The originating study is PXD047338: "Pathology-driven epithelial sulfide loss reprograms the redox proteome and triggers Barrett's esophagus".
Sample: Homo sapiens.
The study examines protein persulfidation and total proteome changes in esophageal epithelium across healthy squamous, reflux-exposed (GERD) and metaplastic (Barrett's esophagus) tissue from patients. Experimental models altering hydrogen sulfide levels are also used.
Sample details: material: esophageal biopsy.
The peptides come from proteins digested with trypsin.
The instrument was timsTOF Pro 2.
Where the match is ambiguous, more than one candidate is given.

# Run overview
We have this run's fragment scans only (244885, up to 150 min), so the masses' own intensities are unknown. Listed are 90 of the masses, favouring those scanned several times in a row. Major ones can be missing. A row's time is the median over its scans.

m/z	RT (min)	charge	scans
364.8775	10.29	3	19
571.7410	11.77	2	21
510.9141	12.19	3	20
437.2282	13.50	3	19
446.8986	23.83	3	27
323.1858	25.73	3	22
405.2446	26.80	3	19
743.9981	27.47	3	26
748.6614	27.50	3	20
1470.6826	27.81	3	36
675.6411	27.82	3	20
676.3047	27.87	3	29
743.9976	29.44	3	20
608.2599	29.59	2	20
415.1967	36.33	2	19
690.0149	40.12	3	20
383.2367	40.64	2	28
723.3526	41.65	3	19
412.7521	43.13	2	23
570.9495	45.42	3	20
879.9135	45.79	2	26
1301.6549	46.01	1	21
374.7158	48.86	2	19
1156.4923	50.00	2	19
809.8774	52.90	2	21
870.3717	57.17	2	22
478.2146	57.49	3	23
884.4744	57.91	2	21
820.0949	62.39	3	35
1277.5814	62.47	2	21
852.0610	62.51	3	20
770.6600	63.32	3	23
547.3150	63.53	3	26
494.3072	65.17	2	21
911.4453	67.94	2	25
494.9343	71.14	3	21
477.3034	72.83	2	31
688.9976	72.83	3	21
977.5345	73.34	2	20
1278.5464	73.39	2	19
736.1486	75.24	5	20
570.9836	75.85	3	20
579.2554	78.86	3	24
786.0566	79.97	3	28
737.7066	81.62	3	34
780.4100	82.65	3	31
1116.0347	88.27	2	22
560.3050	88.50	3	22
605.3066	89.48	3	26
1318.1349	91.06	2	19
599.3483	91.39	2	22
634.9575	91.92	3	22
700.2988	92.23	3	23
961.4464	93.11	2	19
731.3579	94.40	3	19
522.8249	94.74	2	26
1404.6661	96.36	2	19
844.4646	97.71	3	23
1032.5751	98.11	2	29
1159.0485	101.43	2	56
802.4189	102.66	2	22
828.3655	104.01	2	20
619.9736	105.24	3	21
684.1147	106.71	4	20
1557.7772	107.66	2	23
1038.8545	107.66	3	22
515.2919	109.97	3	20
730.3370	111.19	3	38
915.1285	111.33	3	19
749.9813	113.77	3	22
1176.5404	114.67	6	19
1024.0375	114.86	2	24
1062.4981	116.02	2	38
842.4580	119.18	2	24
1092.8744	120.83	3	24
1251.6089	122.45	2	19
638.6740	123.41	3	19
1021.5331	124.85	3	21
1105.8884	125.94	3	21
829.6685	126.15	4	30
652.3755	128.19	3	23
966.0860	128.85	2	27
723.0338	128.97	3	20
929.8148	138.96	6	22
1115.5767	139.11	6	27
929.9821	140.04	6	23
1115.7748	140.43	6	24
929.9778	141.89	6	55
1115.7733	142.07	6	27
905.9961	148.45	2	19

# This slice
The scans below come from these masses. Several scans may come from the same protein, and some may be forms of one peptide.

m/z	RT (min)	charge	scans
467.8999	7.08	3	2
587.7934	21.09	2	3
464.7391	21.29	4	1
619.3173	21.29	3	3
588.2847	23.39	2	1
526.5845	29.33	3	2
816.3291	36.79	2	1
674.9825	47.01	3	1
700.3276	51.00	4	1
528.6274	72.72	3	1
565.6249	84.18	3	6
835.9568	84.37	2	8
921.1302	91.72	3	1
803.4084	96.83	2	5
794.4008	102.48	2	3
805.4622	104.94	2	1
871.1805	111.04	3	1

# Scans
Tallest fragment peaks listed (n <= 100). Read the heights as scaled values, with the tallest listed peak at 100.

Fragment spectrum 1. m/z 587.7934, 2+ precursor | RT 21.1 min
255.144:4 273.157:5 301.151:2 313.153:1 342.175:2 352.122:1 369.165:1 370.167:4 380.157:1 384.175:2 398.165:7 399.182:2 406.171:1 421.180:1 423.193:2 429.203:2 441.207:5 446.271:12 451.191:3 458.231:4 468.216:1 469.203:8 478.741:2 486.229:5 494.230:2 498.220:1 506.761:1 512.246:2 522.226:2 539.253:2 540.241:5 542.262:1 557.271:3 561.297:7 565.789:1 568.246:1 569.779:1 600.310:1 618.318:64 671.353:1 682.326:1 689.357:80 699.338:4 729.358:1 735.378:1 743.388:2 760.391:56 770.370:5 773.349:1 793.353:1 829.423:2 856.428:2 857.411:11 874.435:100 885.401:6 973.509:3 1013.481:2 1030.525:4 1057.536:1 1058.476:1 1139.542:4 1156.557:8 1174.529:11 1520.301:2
Peak labels: y9 at 874.435, y7 at 689.357, y6 at 618.318, y8 at 760.391, y4 at 446.271, y9-NH3 at 857.411, b6-NH3 at 469.203, b5-NH3 at 398.165, y5 at 561.297, b6 at 486.229, b7-NH3 at 540.241, a4 at 273.157, y11 at 1030.525, a6 at 458.231, y10 at 973.509, b7 at 557.271, int(GVNA) at 342.175, y9-H2O at 856.428, b4 at 301.151, y9-NH3(2+) at 429.203, b7-H2O at 539.253, y10-NH3(2+) at 478.741, b6-H2O at 468.216, y6-H2O at 600.310, y7-H2O at 671.353, y11-H2O(2+) at 506.761
First choice: GSGVNAAGDGTIR [0.99]
Protein: Protein-glutamine gamma-glutamyltransferase K (TGM1, P22735)

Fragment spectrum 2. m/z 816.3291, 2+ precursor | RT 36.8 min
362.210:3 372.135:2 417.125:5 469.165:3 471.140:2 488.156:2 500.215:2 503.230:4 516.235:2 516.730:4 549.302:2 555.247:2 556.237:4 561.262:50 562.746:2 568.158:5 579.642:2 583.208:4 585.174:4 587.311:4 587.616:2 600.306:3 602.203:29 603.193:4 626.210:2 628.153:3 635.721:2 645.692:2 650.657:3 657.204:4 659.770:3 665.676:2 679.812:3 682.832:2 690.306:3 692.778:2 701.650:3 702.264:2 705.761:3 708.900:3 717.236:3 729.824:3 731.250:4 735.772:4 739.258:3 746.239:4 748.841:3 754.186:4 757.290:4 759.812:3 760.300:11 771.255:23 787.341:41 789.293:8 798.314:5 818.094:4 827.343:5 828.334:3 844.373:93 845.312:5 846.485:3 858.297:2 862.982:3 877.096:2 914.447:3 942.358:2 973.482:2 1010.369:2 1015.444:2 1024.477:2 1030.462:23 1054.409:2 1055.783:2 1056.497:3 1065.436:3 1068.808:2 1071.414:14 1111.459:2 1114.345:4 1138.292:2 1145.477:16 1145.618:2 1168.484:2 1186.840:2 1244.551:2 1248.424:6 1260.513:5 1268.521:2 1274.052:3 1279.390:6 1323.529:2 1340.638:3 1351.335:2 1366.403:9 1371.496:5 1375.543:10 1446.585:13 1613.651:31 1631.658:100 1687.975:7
Peak labels: precursor at 1631.658, y8 at 844.373, y5 at 561.262, b6 at 602.203, b7-NH3 at 771.255, y9 at 1030.462, y10 at 1145.477, b10 at 1071.414, y13 at 1446.585, y12 at 1375.543, y11 at 1260.513, y8-NH3 at 827.343, b8 at 845.312, int(ADDD) at 417.125, b6-NH3 at 585.174, b5-H2O at 469.165, y6 at 690.306, b9 at 942.358
First choice: NAADDDWGPEPSDSR [0.99]
Protein: Protein-glutamine gamma-glutamyltransferase K (TGM1, P22735)

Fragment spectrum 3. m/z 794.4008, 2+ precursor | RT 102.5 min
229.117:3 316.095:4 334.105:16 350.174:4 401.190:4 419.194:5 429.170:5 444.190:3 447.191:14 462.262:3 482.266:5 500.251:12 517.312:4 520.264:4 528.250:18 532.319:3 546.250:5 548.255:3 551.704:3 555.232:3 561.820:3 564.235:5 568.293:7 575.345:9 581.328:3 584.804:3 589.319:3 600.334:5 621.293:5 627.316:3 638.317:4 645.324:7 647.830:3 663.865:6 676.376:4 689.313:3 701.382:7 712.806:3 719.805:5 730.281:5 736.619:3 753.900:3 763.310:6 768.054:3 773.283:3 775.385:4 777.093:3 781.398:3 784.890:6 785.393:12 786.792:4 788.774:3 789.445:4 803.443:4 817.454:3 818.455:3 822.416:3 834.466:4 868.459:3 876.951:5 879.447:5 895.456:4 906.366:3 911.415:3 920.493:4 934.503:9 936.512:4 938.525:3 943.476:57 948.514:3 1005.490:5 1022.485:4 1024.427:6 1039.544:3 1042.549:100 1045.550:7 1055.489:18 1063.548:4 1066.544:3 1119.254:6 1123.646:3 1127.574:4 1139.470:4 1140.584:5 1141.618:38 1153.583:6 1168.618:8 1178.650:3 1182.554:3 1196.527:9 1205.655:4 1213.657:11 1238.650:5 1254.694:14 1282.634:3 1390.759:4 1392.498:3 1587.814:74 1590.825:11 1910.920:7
Peak labels: y10 at 1042.549, y9 at 943.476, y11 at 1141.618, b5-H2O at 528.250, b3 at 334.105, b4 at 447.191, y12 at 1254.694, precursor-H2O(2+) at 785.393, y5 at 575.345, b6 at 645.324, y13(2+) at 701.382, b4-H2O at 429.170, a4 at 419.194, b5 at 546.250, b3-H2O at 316.095, y7 at 789.445, b6-H2O at 627.316, b6-CH4SO at 581.328, int(DL) at 229.117, y4 at 462.262
First choice: EGM[Oxidation]LVVN[Ammonia-loss]GVDLLSSR [0.75]
Protein: Protein-glutamine gamma-glutamyltransferase K (TGM1, P22735), if the peptide is right

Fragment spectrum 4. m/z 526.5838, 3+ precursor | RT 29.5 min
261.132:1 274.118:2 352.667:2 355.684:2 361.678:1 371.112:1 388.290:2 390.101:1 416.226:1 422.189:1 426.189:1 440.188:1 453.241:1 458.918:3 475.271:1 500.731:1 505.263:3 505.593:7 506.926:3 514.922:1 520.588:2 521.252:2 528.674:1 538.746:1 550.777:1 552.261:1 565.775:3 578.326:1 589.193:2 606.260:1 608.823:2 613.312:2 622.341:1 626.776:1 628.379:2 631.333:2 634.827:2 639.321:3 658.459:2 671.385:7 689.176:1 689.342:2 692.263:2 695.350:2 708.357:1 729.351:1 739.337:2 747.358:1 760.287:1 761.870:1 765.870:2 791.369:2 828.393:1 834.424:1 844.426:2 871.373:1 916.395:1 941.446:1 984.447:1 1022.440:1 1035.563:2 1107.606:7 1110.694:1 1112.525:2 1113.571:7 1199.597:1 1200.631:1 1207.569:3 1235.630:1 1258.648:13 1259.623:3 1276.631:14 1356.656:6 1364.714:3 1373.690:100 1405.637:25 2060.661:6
Peak labels: y13 at 1373.690, y12 at 1276.631, y12-H2O at 1258.648, y6 at 671.385, y11 at 1113.571, y13-NH3 at 1356.656, y12-NH3 at 1259.623, a3 at 274.118, precursor-H2O(3+) at 520.588, y4 at 475.271, b11(2+) at 552.261
First choice: GM[Oxidation]PYGGRGDPVNVSR [0.85]
Protein: Protein-glutamine gamma-glutamyltransferase K (TGM1, P22735)

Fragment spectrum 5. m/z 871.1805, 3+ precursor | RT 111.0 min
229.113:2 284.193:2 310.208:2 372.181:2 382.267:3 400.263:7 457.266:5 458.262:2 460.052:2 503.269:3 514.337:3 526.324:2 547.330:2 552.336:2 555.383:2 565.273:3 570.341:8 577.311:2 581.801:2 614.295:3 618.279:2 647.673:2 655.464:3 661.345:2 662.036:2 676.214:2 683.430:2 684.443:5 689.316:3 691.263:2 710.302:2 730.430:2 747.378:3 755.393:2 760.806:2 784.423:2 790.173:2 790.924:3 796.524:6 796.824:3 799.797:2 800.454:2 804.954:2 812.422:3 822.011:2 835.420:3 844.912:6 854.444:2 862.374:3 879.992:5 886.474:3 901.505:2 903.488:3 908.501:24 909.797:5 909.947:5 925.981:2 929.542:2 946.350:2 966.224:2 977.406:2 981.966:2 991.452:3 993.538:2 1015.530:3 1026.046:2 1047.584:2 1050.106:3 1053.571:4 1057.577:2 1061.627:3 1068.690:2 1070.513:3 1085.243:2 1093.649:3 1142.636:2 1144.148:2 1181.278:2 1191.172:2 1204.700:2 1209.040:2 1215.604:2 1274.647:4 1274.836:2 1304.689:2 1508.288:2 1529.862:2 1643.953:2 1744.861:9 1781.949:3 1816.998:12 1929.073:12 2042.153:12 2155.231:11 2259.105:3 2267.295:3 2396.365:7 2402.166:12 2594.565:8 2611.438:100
Peak labels: y18(2+) at 908.501, y19 at 1929.073, y20 at 2042.153, y21 at 2155.231, b5 at 570.341, y4 at 400.263, b7 at 796.524, b4 at 457.266, y17(2+) at 879.992, y22-NH3 at 2267.295, b20(2+) at 1050.106, b6 at 683.430, b23(2+) at 1204.700, b19(2+) at 993.538, b5-H2O at 552.336, y22(2+) at 1142.636, y23(3+) at 799.797, b3-H2O at 310.208, int(LIG) at 284.193
First choice: ITLELLIGNNPEVGKGTHVIIPVGK [0.90]
Protein: Protein-glutamine gamma-glutamyltransferase K (TGM1, P22735)

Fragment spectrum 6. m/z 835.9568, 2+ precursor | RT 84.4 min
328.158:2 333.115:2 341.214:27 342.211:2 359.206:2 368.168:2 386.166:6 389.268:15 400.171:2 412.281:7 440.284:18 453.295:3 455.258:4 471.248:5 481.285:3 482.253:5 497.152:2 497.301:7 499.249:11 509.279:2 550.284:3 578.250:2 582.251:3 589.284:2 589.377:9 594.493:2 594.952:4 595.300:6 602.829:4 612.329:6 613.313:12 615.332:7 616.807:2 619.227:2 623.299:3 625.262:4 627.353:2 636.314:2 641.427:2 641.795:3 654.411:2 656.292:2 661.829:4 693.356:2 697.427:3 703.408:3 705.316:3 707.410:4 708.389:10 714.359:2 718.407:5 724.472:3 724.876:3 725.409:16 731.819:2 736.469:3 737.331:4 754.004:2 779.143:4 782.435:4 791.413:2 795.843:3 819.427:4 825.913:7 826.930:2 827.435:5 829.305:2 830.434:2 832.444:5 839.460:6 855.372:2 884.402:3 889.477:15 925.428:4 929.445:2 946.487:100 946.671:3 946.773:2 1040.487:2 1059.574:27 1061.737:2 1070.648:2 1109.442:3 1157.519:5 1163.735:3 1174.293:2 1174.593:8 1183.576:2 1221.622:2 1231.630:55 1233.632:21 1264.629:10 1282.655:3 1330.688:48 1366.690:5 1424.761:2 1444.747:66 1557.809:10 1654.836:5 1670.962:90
Peak labels: y9 at 946.487, y14 at 1444.747, y12 at 1231.630, y13 at 1330.688, y10 at 1059.574, b3 at 341.214, b4 at 440.284, b7 at 725.409, y8 at 889.477, b13-H2O at 1264.629, y15 at 1557.809, b7-NH3 at 708.389, y5 at 589.377, y11 at 1174.593, b5 at 497.301, b9 at 839.460, b6 at 612.329, b6-NH3 at 595.300, int(NVGD) at 386.166, b14-NH3 at 1366.690, y6 at 718.407, y7 at 832.444, precursor-NH3(2+) at 827.435, b7-H2O at 707.410, b8 at 782.435, b13 at 1282.655, y14-NH3(2+) at 714.359, b12 at 1183.576, y9-NH3 at 929.445, precursor-H2O(2+) at 826.930
First choice: ILNVGDIGGNETVTLR [0.99]
Protein: Protein-glutamine gamma-glutamyltransferase K (TGM1, P22735)

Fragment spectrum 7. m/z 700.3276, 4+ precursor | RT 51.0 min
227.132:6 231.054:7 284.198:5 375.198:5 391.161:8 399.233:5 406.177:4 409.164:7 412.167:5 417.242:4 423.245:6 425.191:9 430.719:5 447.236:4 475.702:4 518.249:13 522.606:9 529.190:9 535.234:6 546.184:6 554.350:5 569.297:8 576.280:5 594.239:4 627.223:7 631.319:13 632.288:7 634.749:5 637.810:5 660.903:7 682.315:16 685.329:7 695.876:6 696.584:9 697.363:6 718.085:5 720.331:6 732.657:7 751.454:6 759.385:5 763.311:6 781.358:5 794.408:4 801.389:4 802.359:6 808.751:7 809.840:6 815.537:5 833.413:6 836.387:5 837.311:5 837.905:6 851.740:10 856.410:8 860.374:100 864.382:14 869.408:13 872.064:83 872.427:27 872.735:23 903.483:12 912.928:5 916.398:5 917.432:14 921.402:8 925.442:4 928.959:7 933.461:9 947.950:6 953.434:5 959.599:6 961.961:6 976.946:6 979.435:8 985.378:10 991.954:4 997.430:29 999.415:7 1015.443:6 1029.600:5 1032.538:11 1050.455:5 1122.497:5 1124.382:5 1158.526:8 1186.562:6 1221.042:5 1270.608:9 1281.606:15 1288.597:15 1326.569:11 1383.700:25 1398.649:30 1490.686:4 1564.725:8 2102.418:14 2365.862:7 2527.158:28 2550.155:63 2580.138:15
Peak labels: y8 at 860.374, y22(3+) at 872.064, y9 at 997.430, y21 at 2527.158, y11 at 1288.597, y13 at 1564.725, y9-H2O at 979.435, y14(2+) at 833.413, y7 at 763.311, y3 at 375.198
First choice: AISSNM[Oxidation]REDITYLYKHPEGSDAER [0.90]
Protein: Protein-glutamine gamma-glutamyltransferase K (TGM1, P22735)

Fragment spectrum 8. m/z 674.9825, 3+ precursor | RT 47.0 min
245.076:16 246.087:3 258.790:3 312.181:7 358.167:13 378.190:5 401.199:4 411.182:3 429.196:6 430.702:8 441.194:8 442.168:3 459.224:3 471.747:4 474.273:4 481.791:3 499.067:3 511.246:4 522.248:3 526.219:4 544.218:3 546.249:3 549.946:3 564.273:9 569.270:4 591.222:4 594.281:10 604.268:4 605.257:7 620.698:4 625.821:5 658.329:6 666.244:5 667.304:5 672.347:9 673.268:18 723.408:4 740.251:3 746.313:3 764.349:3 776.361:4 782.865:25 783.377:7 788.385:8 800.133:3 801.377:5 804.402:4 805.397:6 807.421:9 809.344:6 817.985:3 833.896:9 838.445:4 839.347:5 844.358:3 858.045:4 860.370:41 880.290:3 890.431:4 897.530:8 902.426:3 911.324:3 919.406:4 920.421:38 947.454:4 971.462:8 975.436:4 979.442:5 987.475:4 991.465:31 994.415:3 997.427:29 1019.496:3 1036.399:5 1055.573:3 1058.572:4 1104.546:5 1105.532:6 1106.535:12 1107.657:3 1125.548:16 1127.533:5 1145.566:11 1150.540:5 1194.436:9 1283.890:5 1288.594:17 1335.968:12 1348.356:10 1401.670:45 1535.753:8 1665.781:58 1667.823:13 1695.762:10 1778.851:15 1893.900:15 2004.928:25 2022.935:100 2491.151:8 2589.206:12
Compared with scan 7, the neutral mass is about 775.36 Da lighter. The peaks in common include that scan's y8, y9 and y11.
Peak labels: precursor at 2022.935, y14 at 1665.781, y12 at 1401.670, y8 at 860.370, y9 at 997.427, y13(2+) at 782.865, y11 at 1288.594, b2 at 245.076, y10 at 1125.548, y16 at 1893.900, y15 at 1778.851, b3 at 358.167, b9-H2O at 1145.566, b4-H2O at 441.194, y9-H2O at 979.442, b5-H2O at 604.268, y16(2+) at 947.454
First choice: EDITYLYKHPEGSDAER [0.99]
Protein: Protein-glutamine gamma-glutamyltransferase K (TGM1, P22735)
Probable co-eluting peptide: DELADEIANSSGK, 2+, precursor 674.81. Ions: b4 at 429.196, b6 at 673.268, y8 at 805.397, y10 at 991.465, y11 at 1104.546

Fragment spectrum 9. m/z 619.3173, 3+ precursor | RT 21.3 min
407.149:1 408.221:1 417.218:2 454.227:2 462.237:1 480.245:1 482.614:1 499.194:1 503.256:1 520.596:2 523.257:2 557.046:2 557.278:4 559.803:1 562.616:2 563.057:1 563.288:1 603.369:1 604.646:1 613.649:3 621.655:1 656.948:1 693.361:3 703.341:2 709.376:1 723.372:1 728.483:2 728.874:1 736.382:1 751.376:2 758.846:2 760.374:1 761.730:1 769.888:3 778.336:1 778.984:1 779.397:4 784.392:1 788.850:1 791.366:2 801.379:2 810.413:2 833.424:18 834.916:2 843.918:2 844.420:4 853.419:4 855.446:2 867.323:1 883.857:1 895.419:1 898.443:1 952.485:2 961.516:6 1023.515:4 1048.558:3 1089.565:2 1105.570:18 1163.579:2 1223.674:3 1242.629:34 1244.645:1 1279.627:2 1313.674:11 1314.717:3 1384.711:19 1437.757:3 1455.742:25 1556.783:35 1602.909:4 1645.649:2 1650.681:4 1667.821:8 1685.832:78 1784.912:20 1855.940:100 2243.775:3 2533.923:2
Peak labels: precursor at 1855.940, y16 at 1685.832, y15 at 1556.783, y11 at 1242.629, y14 at 1455.742, y17 at 1784.912, y13 at 1384.711, y7 at 833.424, y10 at 1105.570, y12 at 1313.674, y16-H2O at 1667.821, y8 at 961.516, b11 at 1023.515, y9 at 1048.558, y14-H2O at 1437.757, precursor-NH3(3+) at 613.649, y15-H2O(2+) at 769.888, y4 at 523.257, y7(2+) at 417.218, b5-H2O at 454.227, y16-NH3(2+) at 834.916, b8 at 751.376, y16(3+) at 562.616, a8 at 723.372, y6 at 736.382, b11-H2O(2+) at 503.256, b10 at 895.419, b16(2+) at 784.392
First choice: AVETAAAHGSKPNVYANR [0.99]
Protein: Protein-glutamine gamma-glutamyltransferase K (TGM1, P22735)

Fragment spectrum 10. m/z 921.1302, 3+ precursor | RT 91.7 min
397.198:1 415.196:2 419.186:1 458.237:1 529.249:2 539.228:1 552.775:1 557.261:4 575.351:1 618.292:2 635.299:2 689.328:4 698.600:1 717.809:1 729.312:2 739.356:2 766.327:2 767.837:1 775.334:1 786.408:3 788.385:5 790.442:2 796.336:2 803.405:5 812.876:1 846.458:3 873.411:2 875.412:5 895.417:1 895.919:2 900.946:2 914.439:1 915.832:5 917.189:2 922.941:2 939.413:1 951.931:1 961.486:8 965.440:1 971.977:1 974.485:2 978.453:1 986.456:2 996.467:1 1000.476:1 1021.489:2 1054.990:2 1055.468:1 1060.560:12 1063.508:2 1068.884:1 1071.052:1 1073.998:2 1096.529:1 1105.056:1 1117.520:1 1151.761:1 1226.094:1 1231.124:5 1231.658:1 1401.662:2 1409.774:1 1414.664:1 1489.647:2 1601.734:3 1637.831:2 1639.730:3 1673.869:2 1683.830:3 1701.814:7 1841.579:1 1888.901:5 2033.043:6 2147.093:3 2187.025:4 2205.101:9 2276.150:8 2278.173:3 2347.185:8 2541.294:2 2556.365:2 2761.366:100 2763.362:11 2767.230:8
Relative to scan 1, the neutral mass is about 1586.80 Da heavier. Recurring here: that scan's b7. Moved by the same mass: that scan's y4 to 2033.043 (y19 here), y6 to 2205.101 (y21 here), y7 to 2276.150 (y22 here), y8 to 2347.185 (y23 here).
Peak labels: precursor at 2761.366, y10 at 1060.560, y21 at 2205.101, y9 at 961.486, y23 at 2347.185, y22 at 2276.150, b18 at 1701.814, y19 at 2033.043, y15(2+) at 803.405, y24(2+) at 1231.124, b7 at 557.261, b23 at 2187.025, y8 at 846.458, b18-H2O at 1683.830, b16 at 1489.647, b9 at 729.312, b5 at 415.196, b19(2+) at 900.946, b12 at 1000.476, y5 at 575.351, b21-NH3(2+) at 978.453
First choice: GSGVNAAGDGTIREGM[Oxidation]LVVN[Deamidated]GVDLLSSR [0.90]
Protein: Protein-glutamine gamma-glutamyltransferase K (TGM1, P22735)

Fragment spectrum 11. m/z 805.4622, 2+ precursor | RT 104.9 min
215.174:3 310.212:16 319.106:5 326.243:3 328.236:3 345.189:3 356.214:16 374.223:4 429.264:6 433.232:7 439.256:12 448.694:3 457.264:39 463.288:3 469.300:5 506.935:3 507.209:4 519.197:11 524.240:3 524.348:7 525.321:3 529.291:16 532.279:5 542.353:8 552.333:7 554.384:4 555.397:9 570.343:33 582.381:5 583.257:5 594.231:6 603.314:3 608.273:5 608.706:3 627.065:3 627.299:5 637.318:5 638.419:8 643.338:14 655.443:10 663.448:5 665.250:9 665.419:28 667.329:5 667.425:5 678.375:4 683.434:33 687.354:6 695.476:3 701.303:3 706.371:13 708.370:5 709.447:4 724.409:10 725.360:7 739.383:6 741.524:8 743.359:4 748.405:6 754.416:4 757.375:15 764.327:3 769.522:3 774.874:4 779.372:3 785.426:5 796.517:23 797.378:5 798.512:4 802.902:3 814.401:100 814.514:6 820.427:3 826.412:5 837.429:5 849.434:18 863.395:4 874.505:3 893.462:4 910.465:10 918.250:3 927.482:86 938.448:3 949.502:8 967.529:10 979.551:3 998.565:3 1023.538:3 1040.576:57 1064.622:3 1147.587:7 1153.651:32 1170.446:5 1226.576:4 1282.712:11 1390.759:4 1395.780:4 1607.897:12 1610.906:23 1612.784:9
Against scan 5, this peptide measures about 1001.61 Da lighter. Shared peaks include scan 5's b4, b5, b6 and b7. Shifted by that mass: scan 5's y19 to 927.482 (y9 here).
Peak labels: y8 at 814.401, y9 at 927.482, y10 at 1040.576, b4 at 457.264, b5 at 570.343, b6 at 683.434, y11 at 1153.651, b6-H2O at 665.419, b7 at 796.517, b3-H2O at 310.212, y5 at 529.291, int(LEL) at 356.214, y7 at 757.375, y6 at 643.338, b4-H2O at 439.256, y12 at 1282.712, y9-NH3 at 910.465, a5 at 542.353, b5-H2O at 552.333, y7-H2O at 739.383, int(LELL) at 469.300, y8-NH3 at 797.378, y13 at 1395.780, y10-NH3 at 1023.538
First choice: ITLELLIGNNPEVGK [0.99]
Protein: Protein-glutamine gamma-glutamyltransferase K (TGM1, P22735)

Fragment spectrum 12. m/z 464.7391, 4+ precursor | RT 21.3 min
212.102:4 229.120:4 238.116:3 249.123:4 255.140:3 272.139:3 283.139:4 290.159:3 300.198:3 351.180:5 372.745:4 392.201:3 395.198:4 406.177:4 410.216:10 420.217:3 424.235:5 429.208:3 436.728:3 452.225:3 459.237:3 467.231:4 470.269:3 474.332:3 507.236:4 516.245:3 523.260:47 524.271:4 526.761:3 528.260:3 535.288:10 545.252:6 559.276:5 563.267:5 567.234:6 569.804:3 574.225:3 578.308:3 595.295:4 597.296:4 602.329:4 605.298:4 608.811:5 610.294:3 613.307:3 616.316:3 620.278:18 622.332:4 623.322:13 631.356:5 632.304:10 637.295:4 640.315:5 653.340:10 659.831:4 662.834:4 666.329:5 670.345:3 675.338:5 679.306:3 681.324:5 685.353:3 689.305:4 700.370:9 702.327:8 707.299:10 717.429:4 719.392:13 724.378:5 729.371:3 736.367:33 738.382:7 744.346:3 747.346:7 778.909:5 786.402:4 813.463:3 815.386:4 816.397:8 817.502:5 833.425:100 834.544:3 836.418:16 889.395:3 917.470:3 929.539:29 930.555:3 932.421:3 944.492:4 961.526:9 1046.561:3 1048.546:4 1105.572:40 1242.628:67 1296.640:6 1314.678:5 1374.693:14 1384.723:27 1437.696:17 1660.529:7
Same neutral mass as scan 9, at another charge and at about the same time. Recurring here: that scan's y4, y6, y7, y8, y9, y10, y11 and y13.
Peak labels: y7 at 833.425, y11 at 1242.628, y4 at 523.260, y10 at 1105.572, y6 at 736.367, y13 at 1384.723, int(HGSK) at 410.216, y8 at 961.526, y7-NH3 at 816.397, y12-NH3 at 1296.640, b13-H2O(2+) at 608.811, y15(2+) at 778.909, y9 at 1048.546, y5-NH3 at 605.298, int(VE) at 229.120, int(PN) at 212.102, y8-NH3 at 944.492, y5 at 622.332, y11-NH3(2+) at 613.307, y2-NH3 at 272.139
First choice: AVETAAAHGSKPNVYANR [0.99]
Protein: Protein-glutamine gamma-glutamyltransferase K (TGM1, P22735)

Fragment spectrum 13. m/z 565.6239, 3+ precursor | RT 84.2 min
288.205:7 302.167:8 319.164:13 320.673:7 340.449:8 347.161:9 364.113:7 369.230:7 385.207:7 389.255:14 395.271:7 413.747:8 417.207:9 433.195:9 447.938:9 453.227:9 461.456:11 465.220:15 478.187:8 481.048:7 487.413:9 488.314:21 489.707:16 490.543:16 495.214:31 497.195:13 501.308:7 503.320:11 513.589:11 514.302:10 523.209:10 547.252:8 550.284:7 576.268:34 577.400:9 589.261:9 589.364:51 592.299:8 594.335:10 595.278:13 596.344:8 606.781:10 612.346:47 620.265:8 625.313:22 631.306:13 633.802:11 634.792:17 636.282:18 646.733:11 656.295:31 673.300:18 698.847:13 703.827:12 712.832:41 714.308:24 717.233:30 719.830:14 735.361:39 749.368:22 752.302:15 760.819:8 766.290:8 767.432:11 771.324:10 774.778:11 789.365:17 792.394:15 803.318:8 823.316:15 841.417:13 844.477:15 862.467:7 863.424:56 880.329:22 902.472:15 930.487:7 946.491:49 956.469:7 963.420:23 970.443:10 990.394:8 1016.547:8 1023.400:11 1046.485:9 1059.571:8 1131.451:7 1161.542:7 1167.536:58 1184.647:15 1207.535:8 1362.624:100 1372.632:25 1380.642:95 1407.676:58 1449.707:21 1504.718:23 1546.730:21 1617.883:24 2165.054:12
Peak labels: b14 at 1407.676, b9 at 863.424, y5 at 589.364, y9 at 946.491, b7 at 749.368, y4 at 488.314, b6 at 636.282, b8-NH3 at 789.365, y3 at 389.255, b12 at 1207.535, y10 at 1059.571, y2 at 288.205
First choice: ILNVGDIGGNETVTLR with an aluminium ion in place of three protons (+23.958 Da); the site is not settled [0.40]
Protein: Protein-glutamine gamma-glutamyltransferase K (TGM1, P22735), if the peptide is right

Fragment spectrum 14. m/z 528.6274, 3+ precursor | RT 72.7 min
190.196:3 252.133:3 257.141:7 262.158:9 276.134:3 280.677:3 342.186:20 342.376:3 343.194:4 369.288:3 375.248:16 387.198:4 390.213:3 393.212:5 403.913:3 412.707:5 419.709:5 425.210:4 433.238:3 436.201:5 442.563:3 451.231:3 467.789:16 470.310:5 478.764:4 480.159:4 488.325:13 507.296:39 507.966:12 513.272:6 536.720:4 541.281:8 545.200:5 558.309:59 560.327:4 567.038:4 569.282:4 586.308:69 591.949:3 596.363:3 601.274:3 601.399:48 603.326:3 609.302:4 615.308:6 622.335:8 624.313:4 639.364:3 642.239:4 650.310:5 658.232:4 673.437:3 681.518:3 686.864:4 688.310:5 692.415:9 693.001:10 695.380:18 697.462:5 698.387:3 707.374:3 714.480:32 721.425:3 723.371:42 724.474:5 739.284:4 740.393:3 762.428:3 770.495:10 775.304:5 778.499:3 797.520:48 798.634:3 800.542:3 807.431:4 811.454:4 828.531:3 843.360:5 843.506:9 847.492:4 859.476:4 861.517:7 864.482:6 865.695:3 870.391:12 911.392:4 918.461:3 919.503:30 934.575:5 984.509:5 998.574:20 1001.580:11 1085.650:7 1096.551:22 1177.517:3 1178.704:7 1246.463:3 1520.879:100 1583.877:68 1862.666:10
Peak labels: b5 at 586.308, precursor at 1583.877, a5 at 558.309, y5 at 601.399, y7-CH4SO at 797.520, b6 at 723.371, precursor-CH4SO(3+) at 507.296, y6 at 714.480, b9 at 1096.551, y8 at 998.574, b3 at 342.186, y4 at 488.325, b7 at 870.391, y7-H2O at 843.506, y7 at 861.517, y10-CH4SO at 1178.704, y6-NH3 at 697.462, y4-H2O at 470.310, y8-CH4SO at 934.575, b5-NH3 at 569.282
First choice: RGQPFHM[Oxidation]LLLLSR [0.99]
Protein: Protein-glutamine gamma-glutamyltransferase K (TGM1, P22735)

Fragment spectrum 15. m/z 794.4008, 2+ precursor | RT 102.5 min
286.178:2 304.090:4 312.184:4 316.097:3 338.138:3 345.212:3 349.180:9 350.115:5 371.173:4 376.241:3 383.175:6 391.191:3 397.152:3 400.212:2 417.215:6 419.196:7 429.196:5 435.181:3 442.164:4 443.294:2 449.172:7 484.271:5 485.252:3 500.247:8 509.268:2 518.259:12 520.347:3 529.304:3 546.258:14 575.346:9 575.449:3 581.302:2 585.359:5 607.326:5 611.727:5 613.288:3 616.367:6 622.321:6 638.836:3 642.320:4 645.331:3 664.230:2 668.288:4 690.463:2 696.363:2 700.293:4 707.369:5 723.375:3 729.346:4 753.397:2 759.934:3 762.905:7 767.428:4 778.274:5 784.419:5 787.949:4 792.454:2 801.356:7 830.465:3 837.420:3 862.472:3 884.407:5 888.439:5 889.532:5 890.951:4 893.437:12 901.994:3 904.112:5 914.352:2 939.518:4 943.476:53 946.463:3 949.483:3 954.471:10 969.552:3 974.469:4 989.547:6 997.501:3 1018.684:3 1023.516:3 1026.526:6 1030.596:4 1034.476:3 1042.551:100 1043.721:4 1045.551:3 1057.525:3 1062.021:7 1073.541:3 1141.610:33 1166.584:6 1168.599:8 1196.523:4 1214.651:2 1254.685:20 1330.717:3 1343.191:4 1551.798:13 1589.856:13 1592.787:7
Peak labels: y10 at 1042.551, y9 at 943.476, y11 at 1141.610, y12 at 1254.685, b5 at 546.258, a5 at 518.259, y5 at 575.346, y3 at 349.180, int(GM[Oxidation]LV) at 417.215, b6 at 645.331, b3-H2O at 316.097
First choice: EGM[Oxidation]LVVN[Ammonia-loss]GVDLLSSR [0.35]
Protein: Protein-glutamine gamma-glutamyltransferase K (TGM1, P22735), if the peptide is right

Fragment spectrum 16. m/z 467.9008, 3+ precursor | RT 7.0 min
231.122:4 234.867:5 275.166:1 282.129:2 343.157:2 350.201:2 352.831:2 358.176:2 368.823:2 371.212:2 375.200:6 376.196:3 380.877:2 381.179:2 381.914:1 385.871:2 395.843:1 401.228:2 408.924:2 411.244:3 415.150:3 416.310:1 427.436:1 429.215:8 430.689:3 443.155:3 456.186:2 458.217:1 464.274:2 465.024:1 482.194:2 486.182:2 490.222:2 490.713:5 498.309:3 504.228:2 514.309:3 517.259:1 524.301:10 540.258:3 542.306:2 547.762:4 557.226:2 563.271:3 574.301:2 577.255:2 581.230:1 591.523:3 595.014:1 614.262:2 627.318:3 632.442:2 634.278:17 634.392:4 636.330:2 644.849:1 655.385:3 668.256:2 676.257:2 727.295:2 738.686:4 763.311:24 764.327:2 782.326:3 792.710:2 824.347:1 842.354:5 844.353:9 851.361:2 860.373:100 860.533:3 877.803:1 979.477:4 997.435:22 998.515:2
Against scan 7, this peptide measures about 1396.60 Da lighter. Shared peaks include scan 7's y3, y7, y8 and y9.
Peak labels: y8 at 860.373, y7 at 763.311, y9 at 997.435, y6 at 634.278, b4-H2O at 524.301, y3 at 375.200, y9-NH3(2+) at 490.713, y8-H2O at 842.354, b6-NH3(2+) at 376.196, y10(2+) at 563.271, y8(2+) at 430.689, a4 at 514.309, y5 at 577.255, int(PEGSD) at 486.182, b4 at 542.306, y3-NH3 at 358.176, y4 at 490.222
First choice: LYKHPEGSDAER [0.90]
Protein: Protein-glutamine gamma-glutamyltransferase K (TGM1, P22735)

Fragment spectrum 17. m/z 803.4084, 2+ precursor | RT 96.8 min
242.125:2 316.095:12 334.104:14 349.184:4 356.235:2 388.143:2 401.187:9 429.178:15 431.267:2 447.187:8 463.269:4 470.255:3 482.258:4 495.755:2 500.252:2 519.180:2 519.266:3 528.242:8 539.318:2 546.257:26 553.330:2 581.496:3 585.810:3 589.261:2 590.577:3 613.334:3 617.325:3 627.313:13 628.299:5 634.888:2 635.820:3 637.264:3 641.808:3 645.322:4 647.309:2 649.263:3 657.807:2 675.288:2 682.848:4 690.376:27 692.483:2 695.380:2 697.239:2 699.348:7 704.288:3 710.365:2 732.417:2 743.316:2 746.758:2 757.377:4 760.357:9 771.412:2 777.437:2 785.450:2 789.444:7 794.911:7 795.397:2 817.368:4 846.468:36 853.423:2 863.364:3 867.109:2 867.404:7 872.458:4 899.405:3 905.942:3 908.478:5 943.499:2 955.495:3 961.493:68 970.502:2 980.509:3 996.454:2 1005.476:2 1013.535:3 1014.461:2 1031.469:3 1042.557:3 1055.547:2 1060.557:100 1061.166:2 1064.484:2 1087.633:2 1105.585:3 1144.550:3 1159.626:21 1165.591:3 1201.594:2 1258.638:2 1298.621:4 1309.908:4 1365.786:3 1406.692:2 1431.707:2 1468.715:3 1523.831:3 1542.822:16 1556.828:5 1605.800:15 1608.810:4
Compared with scan 10, this peptide measures about 1155.57 Da lighter. Recurring here: scan 10's y8, y9 and y10. Moved by the same mass: that scan's b18 to 546.257 (b5 here), b23 to 1031.469 (b10 here).
Peak labels: y10 at 1060.557, y9 at 961.493, y8 at 846.468, y6 at 690.376, b5 at 546.257, y11 at 1159.626, precursor at 1605.800, b4-H2O at 429.178, b3 at 334.104, b6-H2O at 627.313, b3-H2O at 316.095, b7 at 760.357, b4 at 447.187, b5-H2O at 528.242, y7 at 789.444, b5-CH4SO at 482.258, b8 at 817.368, y3 at 349.184, b6 at 645.322, y10-H2O at 1042.557, b9-NH3 at 899.405, b11 at 1144.550, b10 at 1031.469, precursor-CH4SO(2+) at 771.412, b10-NH3 at 1014.461, b7-NH3 at 743.316, b14 at 1431.707, y9-H2O at 943.499
First choice: EGM[Oxidation]LVVN[Deamidated]GVDLLSSR [0.99]
Protein: Protein-glutamine gamma-glutamyltransferase K (TGM1, P22735)

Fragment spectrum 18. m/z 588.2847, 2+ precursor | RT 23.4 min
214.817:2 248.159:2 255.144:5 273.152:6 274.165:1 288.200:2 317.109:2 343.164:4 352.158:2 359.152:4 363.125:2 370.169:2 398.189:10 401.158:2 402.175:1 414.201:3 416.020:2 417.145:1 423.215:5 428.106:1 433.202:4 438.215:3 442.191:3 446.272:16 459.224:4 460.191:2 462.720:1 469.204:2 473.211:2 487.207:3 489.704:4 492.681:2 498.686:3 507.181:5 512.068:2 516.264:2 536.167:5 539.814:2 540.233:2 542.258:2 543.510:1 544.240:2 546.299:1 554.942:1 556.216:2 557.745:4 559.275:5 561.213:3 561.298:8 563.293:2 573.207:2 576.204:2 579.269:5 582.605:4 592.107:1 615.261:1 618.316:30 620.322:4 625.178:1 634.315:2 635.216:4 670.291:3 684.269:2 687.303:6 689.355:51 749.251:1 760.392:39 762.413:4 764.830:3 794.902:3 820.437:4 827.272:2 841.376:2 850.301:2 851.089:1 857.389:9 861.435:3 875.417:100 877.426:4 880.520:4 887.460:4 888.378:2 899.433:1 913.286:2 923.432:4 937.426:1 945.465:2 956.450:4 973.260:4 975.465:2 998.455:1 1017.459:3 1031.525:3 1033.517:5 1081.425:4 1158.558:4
Relative to scan 1, this peptide measures about 0.98 Da heavier. The peaks in common include scan 1's y4, y5, y6, y7 and y8. Shifted by that mass: that scan's b6 to 487.207, y9 to 875.417, y11 to 1031.525.
Peak labels: y9 at 875.417, y7 at 689.355, y8 at 760.392, y6 at 618.316, y4 at 446.272, y5 at 561.298, int(SGVN[Deamidated]) at 359.152, y11 at 1031.525, y9(2+) at 438.215, b6 at 487.207, b7-H2O at 540.233, b6-H2O at 469.204, y11(2+) at 516.264, b11 at 888.378, y2 at 288.200, b8 at 615.261
First choice: GSGVN[Deamidated]AAGDGTIR [0.99]
Protein: Protein-glutamine gamma-glutamyltransferase K (TGM1, P22735)

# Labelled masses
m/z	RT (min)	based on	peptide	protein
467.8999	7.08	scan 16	LYKHPEGSDAER	TGM1
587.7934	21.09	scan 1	GSGVNAAGDGTIR	TGM1
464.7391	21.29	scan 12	AVETAAAHGSKPNVYANR	TGM1
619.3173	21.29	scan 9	AVETAAAHGSKPNVYANR	TGM1
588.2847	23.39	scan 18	GSGVN[Deamidated]AAGDGTIR	TGM1
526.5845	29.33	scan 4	GM[Oxidation]PYGGRGDPVNVSR	TGM1
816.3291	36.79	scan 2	NAADDDWGPEPSDSR	TGM1
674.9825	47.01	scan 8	EDITYLYKHPEGSDAER	TGM1
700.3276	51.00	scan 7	AISSNM[Oxidation]REDITYLYKHPEGSDAER	TGM1
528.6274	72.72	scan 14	RGQPFHM[Oxidation]LLLLSR	TGM1
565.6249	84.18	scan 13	ILNVGDIGGNETVTLR, carrying an aluminium ion in place of three protons (+23.958 Da) at an undetermined site (only a guess)	TGM1, if the peptide is right
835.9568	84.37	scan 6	ILNVGDIGGNETVTLR	TGM1
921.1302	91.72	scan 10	GSGVNAAGDGTIREGM[Oxidation]LVVN[Deamidated]GVDLLSSR	TGM1
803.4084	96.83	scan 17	EGM[Oxidation]LVVN[Deamidated]GVDLLSSR	TGM1
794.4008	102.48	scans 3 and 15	EGM[Oxidation]LVVN[Ammonia-loss]GVDLLSSR (uncertain)	TGM1, if the peptide is right
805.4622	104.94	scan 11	ITLELLIGNNPEVGK	TGM1
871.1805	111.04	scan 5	ITLELLIGNNPEVGKGTHVIIPVGK	TGM1

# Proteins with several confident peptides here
- Scans 1, 2, 4, 5, 6, 7, 8, 9, 10, 11, 12, 14, 16, 17 and 18: 13 peptides of Protein-glutamine gamma-glutamyltransferase K (TGM1, P22735). These scans cover residues 55-69, 94-121, 143-155, 163-187, 309-323, 531-554, 556-573 and 738-753 of its 817 residues. Scans 3, 13 and 15 may belong here too.